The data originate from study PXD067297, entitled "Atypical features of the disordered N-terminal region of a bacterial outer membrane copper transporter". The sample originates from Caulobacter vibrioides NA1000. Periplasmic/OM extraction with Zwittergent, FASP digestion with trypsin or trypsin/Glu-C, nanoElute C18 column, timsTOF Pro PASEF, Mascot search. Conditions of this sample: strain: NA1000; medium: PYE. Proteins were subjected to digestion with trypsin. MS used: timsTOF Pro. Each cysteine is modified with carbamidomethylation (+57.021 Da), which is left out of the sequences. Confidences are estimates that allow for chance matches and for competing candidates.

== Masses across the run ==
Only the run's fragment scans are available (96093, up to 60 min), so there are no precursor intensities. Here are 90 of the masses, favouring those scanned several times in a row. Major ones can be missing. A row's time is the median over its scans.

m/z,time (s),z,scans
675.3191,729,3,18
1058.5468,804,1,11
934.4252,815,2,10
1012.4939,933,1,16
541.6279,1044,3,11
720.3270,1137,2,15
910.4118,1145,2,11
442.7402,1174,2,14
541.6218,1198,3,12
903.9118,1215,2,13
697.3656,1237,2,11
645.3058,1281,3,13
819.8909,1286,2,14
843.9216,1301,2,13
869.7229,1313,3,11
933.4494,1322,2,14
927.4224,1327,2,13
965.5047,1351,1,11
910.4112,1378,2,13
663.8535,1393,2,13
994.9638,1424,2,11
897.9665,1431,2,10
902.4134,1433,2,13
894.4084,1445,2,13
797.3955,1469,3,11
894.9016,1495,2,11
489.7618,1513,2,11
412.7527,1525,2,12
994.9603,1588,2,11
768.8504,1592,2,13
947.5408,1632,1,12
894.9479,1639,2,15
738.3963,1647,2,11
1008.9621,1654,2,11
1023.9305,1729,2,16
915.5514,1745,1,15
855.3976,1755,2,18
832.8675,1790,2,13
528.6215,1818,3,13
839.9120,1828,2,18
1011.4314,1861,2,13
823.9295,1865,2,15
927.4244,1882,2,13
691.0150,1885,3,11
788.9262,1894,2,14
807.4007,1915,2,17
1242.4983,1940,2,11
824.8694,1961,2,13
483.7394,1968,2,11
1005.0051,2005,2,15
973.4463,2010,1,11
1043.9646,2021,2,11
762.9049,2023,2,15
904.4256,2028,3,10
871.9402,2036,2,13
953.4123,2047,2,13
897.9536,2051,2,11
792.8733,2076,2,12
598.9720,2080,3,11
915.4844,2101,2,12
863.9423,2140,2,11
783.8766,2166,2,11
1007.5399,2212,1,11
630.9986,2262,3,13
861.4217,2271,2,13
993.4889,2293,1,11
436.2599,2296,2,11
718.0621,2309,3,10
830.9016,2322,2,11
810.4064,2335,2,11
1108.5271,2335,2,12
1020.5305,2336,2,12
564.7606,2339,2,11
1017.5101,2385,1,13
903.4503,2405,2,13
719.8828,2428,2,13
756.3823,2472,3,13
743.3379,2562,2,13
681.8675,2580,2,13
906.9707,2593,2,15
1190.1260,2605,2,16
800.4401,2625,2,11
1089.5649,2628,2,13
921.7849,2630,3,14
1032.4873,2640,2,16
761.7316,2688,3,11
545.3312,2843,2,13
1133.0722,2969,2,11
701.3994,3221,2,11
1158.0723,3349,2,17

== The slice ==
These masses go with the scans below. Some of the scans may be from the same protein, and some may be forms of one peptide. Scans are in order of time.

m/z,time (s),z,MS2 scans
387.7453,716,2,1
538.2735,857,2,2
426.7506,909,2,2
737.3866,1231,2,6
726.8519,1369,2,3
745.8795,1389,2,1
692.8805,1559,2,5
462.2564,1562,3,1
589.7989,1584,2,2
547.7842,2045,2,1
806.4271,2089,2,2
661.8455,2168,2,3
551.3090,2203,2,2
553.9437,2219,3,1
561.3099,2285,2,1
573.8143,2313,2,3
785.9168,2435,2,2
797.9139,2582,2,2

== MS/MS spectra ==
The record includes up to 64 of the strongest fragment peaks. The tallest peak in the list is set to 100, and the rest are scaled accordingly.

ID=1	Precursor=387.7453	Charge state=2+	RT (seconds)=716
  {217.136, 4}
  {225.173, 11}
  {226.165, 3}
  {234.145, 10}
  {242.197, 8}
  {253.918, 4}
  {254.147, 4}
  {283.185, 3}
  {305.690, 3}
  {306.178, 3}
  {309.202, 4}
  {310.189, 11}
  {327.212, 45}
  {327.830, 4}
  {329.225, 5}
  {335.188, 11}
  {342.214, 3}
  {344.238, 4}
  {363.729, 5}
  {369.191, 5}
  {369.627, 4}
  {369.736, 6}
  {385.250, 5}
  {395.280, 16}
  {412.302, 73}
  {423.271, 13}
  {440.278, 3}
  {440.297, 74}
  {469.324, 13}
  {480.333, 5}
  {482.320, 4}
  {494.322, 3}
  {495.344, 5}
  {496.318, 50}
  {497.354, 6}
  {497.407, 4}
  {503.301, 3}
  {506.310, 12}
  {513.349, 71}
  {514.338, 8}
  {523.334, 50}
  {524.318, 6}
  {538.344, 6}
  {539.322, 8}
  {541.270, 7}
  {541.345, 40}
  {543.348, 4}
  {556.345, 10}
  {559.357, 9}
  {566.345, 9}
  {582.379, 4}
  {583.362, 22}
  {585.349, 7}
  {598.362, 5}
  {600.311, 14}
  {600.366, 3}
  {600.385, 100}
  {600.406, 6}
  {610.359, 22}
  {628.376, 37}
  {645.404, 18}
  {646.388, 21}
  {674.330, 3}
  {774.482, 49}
Best hit: RLGITSK, probability 0.90
Explained peaks: 234.15 [y2 +SK]; 335.19 [y3 +T]; 327.21 [b3 +RLG]; 440.30 [b4 +I]; 541.35 [b5 +T]; 628.38 [b6 +S]; 600.37 [y6-H2O]; 309.20 [b3-H2O]; 310.19 [b3-NH3]; 423.27 [b4-NH3]; 523.33 [b5-H2O]; 524.32 [b5-NH3]; 610.36 [b6-H2O]; 305.69 [b6-H2O++]; 306.18 [b6-NH3++]; 242.20 [a2]; 412.30 [a4]; 513.35 [a5]; 600.39 [a6]; 774.48 [prec]

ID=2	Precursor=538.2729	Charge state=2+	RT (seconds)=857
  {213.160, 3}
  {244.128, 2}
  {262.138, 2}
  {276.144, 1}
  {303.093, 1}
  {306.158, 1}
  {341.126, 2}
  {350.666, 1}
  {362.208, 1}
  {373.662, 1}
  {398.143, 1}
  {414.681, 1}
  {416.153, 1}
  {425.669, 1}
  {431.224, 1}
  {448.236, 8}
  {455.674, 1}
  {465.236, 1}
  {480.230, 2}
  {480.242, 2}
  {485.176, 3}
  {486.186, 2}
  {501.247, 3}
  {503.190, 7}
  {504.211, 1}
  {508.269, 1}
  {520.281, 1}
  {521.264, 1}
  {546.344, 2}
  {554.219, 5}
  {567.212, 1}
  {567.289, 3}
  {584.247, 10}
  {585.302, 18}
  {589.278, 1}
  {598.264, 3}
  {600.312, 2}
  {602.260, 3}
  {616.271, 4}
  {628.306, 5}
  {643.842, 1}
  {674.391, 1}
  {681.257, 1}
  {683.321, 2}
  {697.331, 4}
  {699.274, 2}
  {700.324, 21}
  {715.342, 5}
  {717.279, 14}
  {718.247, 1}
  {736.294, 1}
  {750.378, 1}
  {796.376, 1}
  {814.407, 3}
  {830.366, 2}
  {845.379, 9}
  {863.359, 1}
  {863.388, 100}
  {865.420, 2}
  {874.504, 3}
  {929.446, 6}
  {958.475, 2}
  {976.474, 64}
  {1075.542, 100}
Best hit: VLYDHSVDK, probability 0.99
Explained peaks: 262.14 [y2 +DK]; 448.24 [y4 +SV]; 585.30 [y5 +H]; 700.32 [y6 +D]; 350.67 [y6++]; 863.39 [y7 +Y]; 976.47 [y8 +L]; 213.16 [b2 +VL]; 628.31 [b5 +YDH]; 715.34 [b6 +S]; 814.41 [b7 +V]; 929.45 [b8 +D]; 244.13 [y2-H2O]; 567.29 [y5-H2O]; 845.38 [y7-H2O]; 958.48 [y8-H2O]; 480.23 [y8-NH3++]; 697.33 [b6-H2O]; 600.31 [a5]; 1075.54 [prec]; 416.15 [int YDH]; 503.19 [int YDHS]

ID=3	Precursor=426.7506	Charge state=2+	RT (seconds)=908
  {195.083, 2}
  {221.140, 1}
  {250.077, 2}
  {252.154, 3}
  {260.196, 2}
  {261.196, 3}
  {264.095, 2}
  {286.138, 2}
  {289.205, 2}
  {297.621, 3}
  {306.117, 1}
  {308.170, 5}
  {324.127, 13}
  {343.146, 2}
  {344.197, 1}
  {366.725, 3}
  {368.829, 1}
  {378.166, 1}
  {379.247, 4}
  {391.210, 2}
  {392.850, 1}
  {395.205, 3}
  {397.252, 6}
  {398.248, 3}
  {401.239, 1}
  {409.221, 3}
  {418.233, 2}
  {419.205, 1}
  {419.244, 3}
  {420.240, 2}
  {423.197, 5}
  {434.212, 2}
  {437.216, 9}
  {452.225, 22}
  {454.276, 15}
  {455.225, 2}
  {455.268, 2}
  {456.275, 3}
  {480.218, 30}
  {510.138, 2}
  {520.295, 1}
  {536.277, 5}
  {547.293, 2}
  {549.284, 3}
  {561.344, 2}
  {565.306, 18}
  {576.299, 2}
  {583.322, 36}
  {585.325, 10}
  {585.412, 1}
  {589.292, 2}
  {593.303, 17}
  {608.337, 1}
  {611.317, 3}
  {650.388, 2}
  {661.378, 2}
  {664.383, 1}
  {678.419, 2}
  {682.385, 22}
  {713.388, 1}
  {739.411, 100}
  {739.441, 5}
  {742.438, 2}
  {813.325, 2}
Best hit: LGVEGHIK, probability 0.99
Explained peaks: 260.20 [y2 +IK]; 397.25 [y3 +H]; 454.28 [y4 +G]; 583.32 [y5 +E]; 682.39 [y6 +V]; 739.41 [y7 +G]; 593.30 [b6]; 379.25 [y3-H2O]; 565.31 [y5-H2O]; 664.38 [y6-H2O]; 418.23 [prec-NH3++]; 286.14 [int GVE]; 306.12 [int EGH-H2O]; 308.17 [int GHI]; 324.13 [int EGH]; 423.20 [int VEGH]; 437.22 [int EGHI]

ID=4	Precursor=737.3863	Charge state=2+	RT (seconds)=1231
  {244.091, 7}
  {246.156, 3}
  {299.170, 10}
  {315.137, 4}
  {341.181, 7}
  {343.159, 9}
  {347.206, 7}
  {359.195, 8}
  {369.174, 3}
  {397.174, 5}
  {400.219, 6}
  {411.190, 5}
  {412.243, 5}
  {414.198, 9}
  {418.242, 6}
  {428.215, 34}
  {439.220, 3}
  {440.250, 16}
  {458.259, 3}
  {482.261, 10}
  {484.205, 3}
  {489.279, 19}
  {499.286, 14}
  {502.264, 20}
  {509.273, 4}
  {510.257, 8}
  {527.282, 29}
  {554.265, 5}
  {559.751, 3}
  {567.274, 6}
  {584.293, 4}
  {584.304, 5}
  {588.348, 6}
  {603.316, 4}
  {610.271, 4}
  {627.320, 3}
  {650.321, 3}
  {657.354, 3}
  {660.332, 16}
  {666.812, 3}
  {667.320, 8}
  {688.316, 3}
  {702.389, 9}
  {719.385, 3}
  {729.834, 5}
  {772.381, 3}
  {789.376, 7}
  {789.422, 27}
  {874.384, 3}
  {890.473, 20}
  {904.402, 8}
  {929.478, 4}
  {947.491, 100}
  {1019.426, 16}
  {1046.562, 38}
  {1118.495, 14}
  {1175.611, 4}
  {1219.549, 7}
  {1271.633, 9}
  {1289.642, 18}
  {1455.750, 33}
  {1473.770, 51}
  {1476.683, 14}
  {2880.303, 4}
Best hit: LANEVGTSNVAATAR, probability 0.99
Explained peaks: 246.16 [y2 +AR]; 347.21 [y3 +T]; 418.24 [y4 +A]; 489.28 [y5 +A]; 588.35 [y6 +V]; 702.39 [y7 +N]; 789.42 [y8 +S]; 890.47 [y9 +T]; 947.49 [y10 +G]; 1046.56 [y11 +V]; 1175.61 [y12 +E]; 1289.64 [y13 +N]; 299.17 [b3 +LAN]; 428.22 [b4 +E]; 527.28 [b5 +V]; 584.30 [b6 +G]; 772.38 [b8 +TS]; 929.48 [y10-H2O]; 1271.63 [y13-H2O]; 411.19 [b4-NH3]; 509.27 [b5-H2O]; 510.26 [b5-NH3]; 567.27 [b6-NH3]; 400.22 [a4]; 499.29 [a5]; 1473.77 [prec]; 343.16 [int NEV]; 414.20 [int ANEV]

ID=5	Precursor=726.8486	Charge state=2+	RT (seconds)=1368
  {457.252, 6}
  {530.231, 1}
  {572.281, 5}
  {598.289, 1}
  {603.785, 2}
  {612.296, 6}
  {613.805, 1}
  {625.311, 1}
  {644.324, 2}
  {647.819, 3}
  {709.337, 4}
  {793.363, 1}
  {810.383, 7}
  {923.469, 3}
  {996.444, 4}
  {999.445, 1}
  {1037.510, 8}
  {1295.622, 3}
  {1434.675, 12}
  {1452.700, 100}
Best hit: SAAWNLTHDGPQR, probability 0.99
Explained peaks: 457.25 [y4]; 572.28 [y5 +D]; 709.34 [y6 +H]; 810.38 [y7 +T]; 923.47 [y8 +L]; 1037.51 [y9 +N]; 612.30 [y10++ +W]; 647.82 [y11++ +A]; 530.23 [b5]; 996.44 [b9]; 793.36 [y7-NH3]; 603.79 [y10-NH3++]; 625.31 [b6-H2O]; 1452.70 [prec]

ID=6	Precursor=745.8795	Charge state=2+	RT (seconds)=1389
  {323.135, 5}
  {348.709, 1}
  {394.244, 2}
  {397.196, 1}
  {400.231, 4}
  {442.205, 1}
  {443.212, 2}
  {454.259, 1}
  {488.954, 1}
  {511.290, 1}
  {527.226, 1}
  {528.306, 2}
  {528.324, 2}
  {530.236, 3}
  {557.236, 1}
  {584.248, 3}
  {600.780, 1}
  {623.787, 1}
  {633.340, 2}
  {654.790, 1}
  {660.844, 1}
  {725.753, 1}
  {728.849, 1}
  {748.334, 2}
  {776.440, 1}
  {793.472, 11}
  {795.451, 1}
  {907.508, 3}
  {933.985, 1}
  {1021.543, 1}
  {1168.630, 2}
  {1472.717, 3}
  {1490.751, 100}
Best hit: AN[Ammonia-loss]GPFGGNPPAKPQR, probability 0.70
Explained peaks: 400.23 [y3 +PQR]; 528.32 [y4 +K]; 793.47 [y7 +PPA]; 907.51 [y8 +N]; 454.26 [y8++]; 1021.54 [y10 +GG]; 511.29 [y10++]; 1168.63 [y11 +F]; 633.34 [y12++ +P]; 323.14 [b4]; 527.23 [b6 +FG]; 584.25 [b7 +G]; 776.44 [y7-NH3]; 1490.75 [prec]; 394.24 [int PPAK]

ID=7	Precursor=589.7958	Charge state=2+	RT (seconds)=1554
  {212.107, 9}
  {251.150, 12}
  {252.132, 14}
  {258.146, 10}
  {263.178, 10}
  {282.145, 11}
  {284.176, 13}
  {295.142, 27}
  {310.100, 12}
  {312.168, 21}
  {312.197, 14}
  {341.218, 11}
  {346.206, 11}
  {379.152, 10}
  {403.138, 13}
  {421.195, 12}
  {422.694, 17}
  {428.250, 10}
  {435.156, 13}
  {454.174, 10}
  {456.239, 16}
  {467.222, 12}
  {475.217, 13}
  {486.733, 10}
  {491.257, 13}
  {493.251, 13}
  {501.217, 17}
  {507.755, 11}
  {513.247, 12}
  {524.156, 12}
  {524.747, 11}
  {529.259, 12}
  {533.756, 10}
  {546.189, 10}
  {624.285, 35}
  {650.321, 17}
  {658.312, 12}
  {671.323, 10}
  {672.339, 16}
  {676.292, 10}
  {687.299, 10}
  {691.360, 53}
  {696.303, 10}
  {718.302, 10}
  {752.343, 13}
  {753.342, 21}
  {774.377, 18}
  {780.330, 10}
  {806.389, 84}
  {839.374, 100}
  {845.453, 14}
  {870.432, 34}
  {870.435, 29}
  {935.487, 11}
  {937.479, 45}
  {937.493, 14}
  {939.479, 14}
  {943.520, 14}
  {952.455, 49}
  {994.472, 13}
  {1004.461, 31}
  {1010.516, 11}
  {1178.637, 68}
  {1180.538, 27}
Best hit: no reliable match

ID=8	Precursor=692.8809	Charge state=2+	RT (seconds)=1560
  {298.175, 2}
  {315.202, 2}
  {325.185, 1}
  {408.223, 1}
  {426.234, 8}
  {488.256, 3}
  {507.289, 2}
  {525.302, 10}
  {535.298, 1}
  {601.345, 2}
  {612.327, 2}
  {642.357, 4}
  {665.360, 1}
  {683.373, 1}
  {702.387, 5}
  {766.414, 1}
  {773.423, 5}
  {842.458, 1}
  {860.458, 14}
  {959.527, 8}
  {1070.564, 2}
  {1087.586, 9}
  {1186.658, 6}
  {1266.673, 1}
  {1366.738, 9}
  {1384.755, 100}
Best hit: TPVQVSATLANQR, probability 0.99
Explained peaks: 488.26 [y4]; 601.35 [y5 +L]; 702.39 [y6 +T]; 773.42 [y7 +A]; 860.46 [y8 +S]; 959.53 [y9 +V]; 1087.59 [y10 +Q]; 1186.66 [y11 +V]; 642.36 [y12++ +P]; 298.18 [b3 +TPV]; 426.23 [b4 +Q]; 525.30 [b5 +V]; 612.33 [b6 +S]; 683.37 [b7 +A]; 842.46 [y8-H2O]; 1070.56 [y10-NH3]; 535.30 [y10-H2O++]; 1266.67 [y12-NH3]; 408.22 [b4-H2O]; 507.29 [b5-H2O]; 665.36 [b7-H2O]; 766.41 [b8-H2O]; 1384.76 [prec]; 325.19 [int PVQ]

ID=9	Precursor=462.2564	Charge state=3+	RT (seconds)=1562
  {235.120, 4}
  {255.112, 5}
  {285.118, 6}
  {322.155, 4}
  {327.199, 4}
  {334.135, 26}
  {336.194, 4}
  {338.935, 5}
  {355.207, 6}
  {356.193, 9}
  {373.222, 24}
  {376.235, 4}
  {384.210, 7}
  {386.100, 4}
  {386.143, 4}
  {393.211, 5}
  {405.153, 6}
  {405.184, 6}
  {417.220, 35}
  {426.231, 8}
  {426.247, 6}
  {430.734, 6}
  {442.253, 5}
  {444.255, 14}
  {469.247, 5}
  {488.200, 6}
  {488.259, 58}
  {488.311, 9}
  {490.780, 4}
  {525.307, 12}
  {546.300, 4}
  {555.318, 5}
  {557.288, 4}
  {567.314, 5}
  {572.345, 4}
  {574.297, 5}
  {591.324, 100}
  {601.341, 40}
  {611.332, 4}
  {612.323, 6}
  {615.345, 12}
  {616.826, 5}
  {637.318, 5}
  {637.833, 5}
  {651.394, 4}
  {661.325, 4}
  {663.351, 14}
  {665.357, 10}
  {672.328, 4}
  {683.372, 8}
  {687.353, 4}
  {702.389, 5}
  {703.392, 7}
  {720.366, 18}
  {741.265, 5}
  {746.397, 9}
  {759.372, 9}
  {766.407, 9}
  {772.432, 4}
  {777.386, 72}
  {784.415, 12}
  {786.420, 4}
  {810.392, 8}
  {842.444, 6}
The same neutral mass as scan 8, at another charge and at about the same time. Recurring here: scan 8's b4, b5, b6, b7, y4, y5 and y6.
Best hit: TPVQVSATLANQR, probability 0.99
Explained peaks: 417.22 [y3 +NQR]; 488.26 [y4 +A]; 601.34 [y5 +L]; 702.39 [y6 +T]; 430.73 [y8++ +SA]; 426.23 [b4]; 525.31 [b5 +V]; 612.32 [b6 +S]; 683.37 [b7 +A]; 784.42 [b8 +T]; 842.44 [y8-H2O]; 665.36 [b7-H2O]; 766.41 [b8-H2O]
Looks chimeric with: FGEFAPTR, 2+, precursor 462.73. Ions: 373.22 [y3]; 444.26 [y4]; 591.32 [y5]; 720.37 [y6]; 777.39 [y7]

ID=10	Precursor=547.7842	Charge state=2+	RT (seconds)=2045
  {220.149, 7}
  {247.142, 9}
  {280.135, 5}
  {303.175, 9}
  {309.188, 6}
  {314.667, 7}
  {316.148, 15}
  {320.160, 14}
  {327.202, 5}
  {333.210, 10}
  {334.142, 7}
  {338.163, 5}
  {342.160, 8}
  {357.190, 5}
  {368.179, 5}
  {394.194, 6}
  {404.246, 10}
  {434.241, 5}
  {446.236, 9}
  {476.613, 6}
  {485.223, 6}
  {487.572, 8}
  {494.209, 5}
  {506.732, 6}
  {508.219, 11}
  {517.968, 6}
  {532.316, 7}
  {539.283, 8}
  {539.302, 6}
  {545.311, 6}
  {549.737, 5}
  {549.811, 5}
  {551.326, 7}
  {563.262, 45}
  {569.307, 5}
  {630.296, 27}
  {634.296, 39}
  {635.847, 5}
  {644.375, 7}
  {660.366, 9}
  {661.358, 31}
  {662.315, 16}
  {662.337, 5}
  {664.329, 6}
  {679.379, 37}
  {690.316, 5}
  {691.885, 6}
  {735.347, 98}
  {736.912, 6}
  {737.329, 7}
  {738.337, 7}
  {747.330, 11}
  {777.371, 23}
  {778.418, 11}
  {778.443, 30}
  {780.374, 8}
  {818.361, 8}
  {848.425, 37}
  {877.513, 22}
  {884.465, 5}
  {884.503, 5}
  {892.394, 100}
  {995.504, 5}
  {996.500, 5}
Best hit: VFLTAMEAGR, probability 0.99
Explained peaks: 303.18 [y3 +AGR]; 563.26 [y5 +ME]; 634.30 [y6 +A]; 735.35 [y7 +T]; 368.18 [y7++]; 848.43 [y8 +L]; 995.50 [y9 +F]; 247.14 [b2 +VF]; 532.32 [b5 +LTA]; 539.28 [prec-NH3++]; 996.50 [y9 isotope]

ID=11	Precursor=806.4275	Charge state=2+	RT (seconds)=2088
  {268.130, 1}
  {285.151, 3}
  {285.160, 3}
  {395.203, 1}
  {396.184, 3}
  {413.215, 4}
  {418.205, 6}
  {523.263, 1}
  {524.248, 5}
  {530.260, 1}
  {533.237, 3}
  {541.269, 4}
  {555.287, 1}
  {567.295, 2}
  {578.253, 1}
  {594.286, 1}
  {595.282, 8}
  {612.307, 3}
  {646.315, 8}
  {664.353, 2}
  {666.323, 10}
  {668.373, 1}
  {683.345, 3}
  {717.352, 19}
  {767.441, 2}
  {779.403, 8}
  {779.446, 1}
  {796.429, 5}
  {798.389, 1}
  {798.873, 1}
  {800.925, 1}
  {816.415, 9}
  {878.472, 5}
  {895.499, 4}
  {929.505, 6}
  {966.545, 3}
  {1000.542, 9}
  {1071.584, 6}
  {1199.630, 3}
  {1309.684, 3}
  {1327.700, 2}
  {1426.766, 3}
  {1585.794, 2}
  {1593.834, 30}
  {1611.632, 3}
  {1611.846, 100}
Best hit: QGVQQAALVAIDGEGR, probability 0.99
Explained peaks: 418.21 [y4]; 533.24 [y5 +D]; 646.32 [y6 +I]; 717.35 [y7 +A]; 816.42 [y8 +V]; 929.51 [y9 +L]; 1000.54 [y10 +A]; 1071.58 [y11 +A]; 1199.63 [y12 +Q]; 1327.70 [y13 +Q]; 664.35 [y13++]; 1426.77 [y14 +V]; 285.16 [b3 +QGV]; 413.22 [b4 +Q]; 541.27 [b5 +Q]; 612.31 [b6 +A]; 683.35 [b7 +A]; 796.43 [b8 +L]; 895.50 [b9 +V]; 966.55 [b10 +A]; 1309.68 [y13-H2O]; 268.13 [b3-NH3]; 395.20 [b4-H2O]; 396.18 [b4-NH3]; 523.26 [b5-H2O]; 524.25 [b5-NH3]; 595.28 [b6-NH3]; 666.32 [b7-NH3]; 779.40 [b8-NH3]; 878.47 [b9-NH3]; 1611.85 [prec]

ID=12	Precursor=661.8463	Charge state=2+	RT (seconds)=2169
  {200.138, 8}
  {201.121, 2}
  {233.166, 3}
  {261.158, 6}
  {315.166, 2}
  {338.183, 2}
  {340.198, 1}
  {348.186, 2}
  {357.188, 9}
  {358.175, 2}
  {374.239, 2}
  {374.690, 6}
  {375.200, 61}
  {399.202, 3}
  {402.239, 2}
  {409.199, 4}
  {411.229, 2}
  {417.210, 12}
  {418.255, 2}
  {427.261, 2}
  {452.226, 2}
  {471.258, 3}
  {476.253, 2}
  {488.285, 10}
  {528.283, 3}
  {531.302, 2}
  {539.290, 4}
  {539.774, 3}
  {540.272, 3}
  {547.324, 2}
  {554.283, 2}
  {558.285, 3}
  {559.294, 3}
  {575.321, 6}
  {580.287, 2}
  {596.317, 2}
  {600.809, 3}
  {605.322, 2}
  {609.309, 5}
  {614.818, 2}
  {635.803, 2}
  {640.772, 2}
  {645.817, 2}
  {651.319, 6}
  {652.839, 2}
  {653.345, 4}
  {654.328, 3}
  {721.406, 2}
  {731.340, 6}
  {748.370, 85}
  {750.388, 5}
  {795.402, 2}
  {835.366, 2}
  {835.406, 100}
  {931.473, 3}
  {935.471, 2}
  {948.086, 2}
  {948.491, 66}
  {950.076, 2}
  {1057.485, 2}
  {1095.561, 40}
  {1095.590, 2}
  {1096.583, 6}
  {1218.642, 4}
Best hit: NLFLSPAQNYR, probability 0.99
Explained peaks: 338.18 [y2 +YR]; 452.23 [y3 +N]; 580.29 [y4 +Q]; 651.32 [y5 +A]; 748.37 [y6 +P]; 374.69 [y6++]; 835.41 [y7 +S]; 948.49 [y8 +L]; 1095.56 [y9 +F]; 375.20 [b3 +NLF]; 488.29 [b4 +L]; 575.32 [b5 +S]; 731.34 [y6-NH3]; 409.20 [y7-H2O++]; 931.47 [y8-NH3]; 539.77 [y9-NH3++]; 596.32 [y10-NH3++]; 357.19 [b3-H2O]; 358.18 [b3-NH3]; 471.26 [b4-NH3]; 558.29 [b5-NH3]; 200.14 [a2]; 547.32 [a5]; 652.84 [prec-H2O++]; 653.35 [prec-NH3++]; 233.17 [int LF-CO]; 261.16 [int LF]; 540.27 [y9-NH3++ isotope]

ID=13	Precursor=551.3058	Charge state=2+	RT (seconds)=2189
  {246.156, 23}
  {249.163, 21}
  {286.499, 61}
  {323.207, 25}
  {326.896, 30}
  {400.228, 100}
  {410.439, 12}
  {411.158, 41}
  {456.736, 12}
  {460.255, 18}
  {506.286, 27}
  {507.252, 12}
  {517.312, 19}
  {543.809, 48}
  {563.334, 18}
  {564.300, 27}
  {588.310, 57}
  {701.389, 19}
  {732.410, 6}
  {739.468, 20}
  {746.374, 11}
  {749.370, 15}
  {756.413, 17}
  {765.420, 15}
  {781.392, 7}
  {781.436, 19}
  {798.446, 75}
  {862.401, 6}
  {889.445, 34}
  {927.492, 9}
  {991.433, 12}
Best hit: GFVPLQDVAR, probability 0.99
Explained peaks: 246.16 [y2 +AR]; 460.26 [y4 +DV]; 588.31 [y5 +Q]; 701.39 [y6 +L]; 798.45 [y7 +P]; 927.49 [b9]

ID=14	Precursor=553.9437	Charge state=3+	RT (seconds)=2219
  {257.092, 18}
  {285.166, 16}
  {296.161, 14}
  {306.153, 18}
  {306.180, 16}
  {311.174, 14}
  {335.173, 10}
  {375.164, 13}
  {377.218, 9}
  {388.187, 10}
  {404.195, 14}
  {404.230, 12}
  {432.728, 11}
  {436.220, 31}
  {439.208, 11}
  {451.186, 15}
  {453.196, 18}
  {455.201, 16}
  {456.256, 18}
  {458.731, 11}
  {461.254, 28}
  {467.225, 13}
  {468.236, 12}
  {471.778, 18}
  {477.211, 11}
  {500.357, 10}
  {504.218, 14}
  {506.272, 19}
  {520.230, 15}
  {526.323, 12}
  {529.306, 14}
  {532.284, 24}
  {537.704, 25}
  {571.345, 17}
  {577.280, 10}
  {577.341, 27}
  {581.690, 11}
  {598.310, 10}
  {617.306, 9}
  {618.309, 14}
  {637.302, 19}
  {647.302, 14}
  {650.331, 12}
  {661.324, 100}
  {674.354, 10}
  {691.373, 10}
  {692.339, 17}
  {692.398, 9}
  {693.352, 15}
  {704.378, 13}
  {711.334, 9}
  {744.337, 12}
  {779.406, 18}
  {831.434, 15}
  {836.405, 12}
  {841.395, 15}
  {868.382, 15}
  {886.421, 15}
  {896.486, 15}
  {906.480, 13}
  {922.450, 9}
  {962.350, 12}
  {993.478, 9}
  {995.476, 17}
Best hit: VYFGAGAYGIEAASQR, probability 0.90
Explained peaks: 461.25 [y4]; 532.28 [y5 +A]; 661.32 [y6 +E]; 831.43 [y8 +GI]; 467.23 [b4]; 886.42 [b9]; 285.17 [y2-H2O]; 617.31 [y13-NH3++]; 577.28 [b6-H2O]; 868.38 [b9-H2O]

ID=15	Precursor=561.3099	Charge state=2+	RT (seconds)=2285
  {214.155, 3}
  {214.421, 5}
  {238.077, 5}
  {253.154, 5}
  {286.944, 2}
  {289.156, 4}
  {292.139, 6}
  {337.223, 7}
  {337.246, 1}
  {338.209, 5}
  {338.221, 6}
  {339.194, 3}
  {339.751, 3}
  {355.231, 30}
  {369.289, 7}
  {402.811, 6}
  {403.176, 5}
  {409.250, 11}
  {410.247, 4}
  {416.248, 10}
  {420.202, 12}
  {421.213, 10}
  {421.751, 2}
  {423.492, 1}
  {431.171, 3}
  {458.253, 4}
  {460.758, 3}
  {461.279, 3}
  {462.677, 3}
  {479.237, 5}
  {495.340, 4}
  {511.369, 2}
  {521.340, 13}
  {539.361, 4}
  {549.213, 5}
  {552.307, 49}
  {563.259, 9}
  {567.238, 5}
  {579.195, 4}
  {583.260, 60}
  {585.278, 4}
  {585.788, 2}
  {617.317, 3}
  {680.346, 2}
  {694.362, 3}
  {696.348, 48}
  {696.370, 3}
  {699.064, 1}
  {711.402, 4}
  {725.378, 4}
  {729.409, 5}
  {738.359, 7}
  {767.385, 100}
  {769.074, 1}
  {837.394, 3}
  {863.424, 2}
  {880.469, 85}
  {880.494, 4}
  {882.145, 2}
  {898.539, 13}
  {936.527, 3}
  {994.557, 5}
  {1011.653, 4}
Best hit: QILALYMNR, probability 0.99
Explained peaks: 289.16 [y2 +NR]; 420.20 [y3 +M]; 583.26 [y4 +Y]; 292.14 [y4++]; 696.35 [y5 +L]; 767.39 [y6 +A]; 880.47 [y7 +L]; 355.23 [b3 +QIL]; 539.36 [b5 +AL]; 403.18 [y3-NH3]; 337.22 [b3-H2O]; 338.21 [b3-NH3]; 409.25 [b4-NH3]; 521.34 [b5-H2O]; 214.16 [a2]; 552.31 [prec-H2O++]; 461.28 [int LALY]

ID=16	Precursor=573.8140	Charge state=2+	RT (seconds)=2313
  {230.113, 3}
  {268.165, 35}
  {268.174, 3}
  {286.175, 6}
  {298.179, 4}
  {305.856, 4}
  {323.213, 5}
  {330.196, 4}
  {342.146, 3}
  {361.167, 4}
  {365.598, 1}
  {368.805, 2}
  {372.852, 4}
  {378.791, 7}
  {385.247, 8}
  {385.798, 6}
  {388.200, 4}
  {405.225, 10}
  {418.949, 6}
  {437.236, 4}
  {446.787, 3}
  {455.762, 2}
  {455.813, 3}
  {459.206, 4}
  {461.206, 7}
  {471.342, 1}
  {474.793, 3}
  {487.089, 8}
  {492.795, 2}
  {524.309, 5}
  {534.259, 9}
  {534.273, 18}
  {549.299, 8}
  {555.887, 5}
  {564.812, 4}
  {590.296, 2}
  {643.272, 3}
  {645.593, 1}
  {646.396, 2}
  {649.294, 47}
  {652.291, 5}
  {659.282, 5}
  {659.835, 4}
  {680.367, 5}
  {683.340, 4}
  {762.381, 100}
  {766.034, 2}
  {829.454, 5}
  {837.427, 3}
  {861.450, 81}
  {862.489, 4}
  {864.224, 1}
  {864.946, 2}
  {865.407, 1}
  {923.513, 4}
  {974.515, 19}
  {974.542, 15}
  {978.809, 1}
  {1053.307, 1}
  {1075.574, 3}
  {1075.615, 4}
Best hit: ATIVLDEMVR, probability 0.99
Explained peaks: 405.23 [y3 +MVR]; 534.27 [y4 +E]; 649.29 [y5 +D]; 762.38 [y6 +L]; 861.45 [y7 +V]; 974.54 [y8 +I]; 1075.57 [y9 +T]; 286.18 [b3 +ATI]; 385.25 [b4 +V]; 388.20 [y3-NH3]; 268.17 [b3-H2O]; 564.81 [prec-H2O++]

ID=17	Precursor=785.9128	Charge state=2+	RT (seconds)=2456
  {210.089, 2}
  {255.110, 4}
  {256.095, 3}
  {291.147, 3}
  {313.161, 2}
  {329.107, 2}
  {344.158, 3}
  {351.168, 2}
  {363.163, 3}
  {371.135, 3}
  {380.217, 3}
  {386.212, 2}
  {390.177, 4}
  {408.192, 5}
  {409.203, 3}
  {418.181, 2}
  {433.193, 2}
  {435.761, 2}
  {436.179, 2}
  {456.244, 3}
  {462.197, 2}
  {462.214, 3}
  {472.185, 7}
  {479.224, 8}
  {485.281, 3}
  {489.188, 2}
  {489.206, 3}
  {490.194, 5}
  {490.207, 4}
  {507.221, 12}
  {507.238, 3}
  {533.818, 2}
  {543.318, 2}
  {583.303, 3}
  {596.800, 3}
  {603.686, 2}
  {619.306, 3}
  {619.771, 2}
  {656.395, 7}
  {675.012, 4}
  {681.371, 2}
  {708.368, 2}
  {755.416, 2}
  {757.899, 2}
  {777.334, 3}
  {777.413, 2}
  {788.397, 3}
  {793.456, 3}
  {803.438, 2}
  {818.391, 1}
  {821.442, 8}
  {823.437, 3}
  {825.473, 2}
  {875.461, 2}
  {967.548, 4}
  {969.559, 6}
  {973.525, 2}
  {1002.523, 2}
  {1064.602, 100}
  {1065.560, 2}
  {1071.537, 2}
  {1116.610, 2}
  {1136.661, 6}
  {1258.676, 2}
Best hit: GSQYAPPVDLDALPK, probability 0.90
Explained peaks: 543.32 [y5]; 656.40 [y6 +L]; 386.21 [y7++ +D]; 967.55 [y9 +PV]; 1064.60 [y10 +P]; 436.18 [b4]; 507.22 [b5 +A]; 255.11 [b3-H2O]; 256.10 [b3-NH3]; 489.21 [b5-H2O]; 490.19 [b5-NH3]; 479.22 [a5]

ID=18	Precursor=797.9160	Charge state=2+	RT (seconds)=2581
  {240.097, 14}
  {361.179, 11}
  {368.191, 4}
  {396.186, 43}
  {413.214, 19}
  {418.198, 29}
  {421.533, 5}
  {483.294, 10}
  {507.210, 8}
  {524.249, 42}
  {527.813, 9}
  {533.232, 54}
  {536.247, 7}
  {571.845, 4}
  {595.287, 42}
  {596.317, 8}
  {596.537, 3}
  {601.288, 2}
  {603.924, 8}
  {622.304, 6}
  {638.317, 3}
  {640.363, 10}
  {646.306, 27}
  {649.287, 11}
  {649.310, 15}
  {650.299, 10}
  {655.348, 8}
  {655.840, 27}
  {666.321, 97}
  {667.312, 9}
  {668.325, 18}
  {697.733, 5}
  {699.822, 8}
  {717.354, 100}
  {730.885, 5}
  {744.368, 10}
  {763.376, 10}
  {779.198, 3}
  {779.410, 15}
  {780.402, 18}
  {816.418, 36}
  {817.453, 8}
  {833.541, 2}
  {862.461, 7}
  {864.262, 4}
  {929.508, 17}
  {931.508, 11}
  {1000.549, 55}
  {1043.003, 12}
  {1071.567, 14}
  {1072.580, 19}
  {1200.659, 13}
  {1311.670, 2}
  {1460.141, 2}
Relative to scan 11, the neutral mass is about 17.02 Da lighter. Shared peaks include scan 11's y4, y5, y6, y7, y8, y9, y10 and y11. Moved by the same mass: that scan's b4 to 396.19, b5 to 524.25, b6 to 595.29, b7 to 666.32, b8 to 779.41.
Best hit: [Gln->pyro-Glu]-QGVQQAALVAIDGEGR, probability 0.99
Explained peaks: 361.18 [y3 +EGR]; 418.20 [y4 +G]; 533.23 [y5 +D]; 646.31 [y6 +I]; 717.35 [y7 +A]; 816.42 [y8 +V]; 929.51 [y9 +L]; 1000.55 [y10 +A]; 1071.57 [y11 +A]; 396.19 [b4]; 524.25 [b5 +Q]; 595.29 [b6 +A]; 666.32 [b7 +A]; 779.41 [b8 +L]; 655.35 [y13-H2O++]; 655.84 [y13-NH3++]; 649.29 [b7-NH3]; 931.51 [b10-H2O]; 368.19 [a4]; 413.21 [int GVQQ]

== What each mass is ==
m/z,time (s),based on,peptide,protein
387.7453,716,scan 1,RLGITSK,pbpX
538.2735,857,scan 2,VLYDHSVDK,pbpX
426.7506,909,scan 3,LGVEGHIK,pbpX
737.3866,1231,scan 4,LANEVGTSNVAATAR,pbpX
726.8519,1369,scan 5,SAAWNLTHDGPQR,pbpX
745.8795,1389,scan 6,AN[Ammonia-loss]GPFGGNPPAKPQR (uncertain),"pbpX, if the peptide is right"
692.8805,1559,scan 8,TPVQVSATLANQR,pbpX
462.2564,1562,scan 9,TPVQVSATLANQR,pbpX
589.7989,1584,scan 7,no label,-
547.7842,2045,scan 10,VFLTAMEAGR,pbpX
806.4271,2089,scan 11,QGVQQAALVAIDGEGR,pbpX
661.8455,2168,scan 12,NLFLSPAQNYR,pbpX
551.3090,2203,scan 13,GFVPLQDVAR,Cobalt-zinc-cadmium resistance protein czcA (A0A0H3CC70)
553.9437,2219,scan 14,VYFGAGAYGIEAASQR,pbpX
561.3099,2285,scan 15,QILALYMNR,pbpX
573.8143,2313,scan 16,ATIVLDEMVR,pbpX
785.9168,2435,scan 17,GSQYAPPVDLDALPK,pbpX
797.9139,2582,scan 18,[Gln->pyro-Glu]-QGVQQAALVAIDGEGR,pbpX

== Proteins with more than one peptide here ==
- Scans 1, 2, 3, 4, 5, 8, 9, 10, 11, 12, 14, 15, 16, 17 and 18: 13 peptides of Multimodular transpeptidase-transglycosylase PbpX (pbpX, A0A0H3C6C5). These scans cover residues 77-91, 119-131, 143-153, 173-197, 237-246, 261-273, 316-339, 372-381, 427-448 and 496-504 of its 653 residues. Scan 6 may belong here too.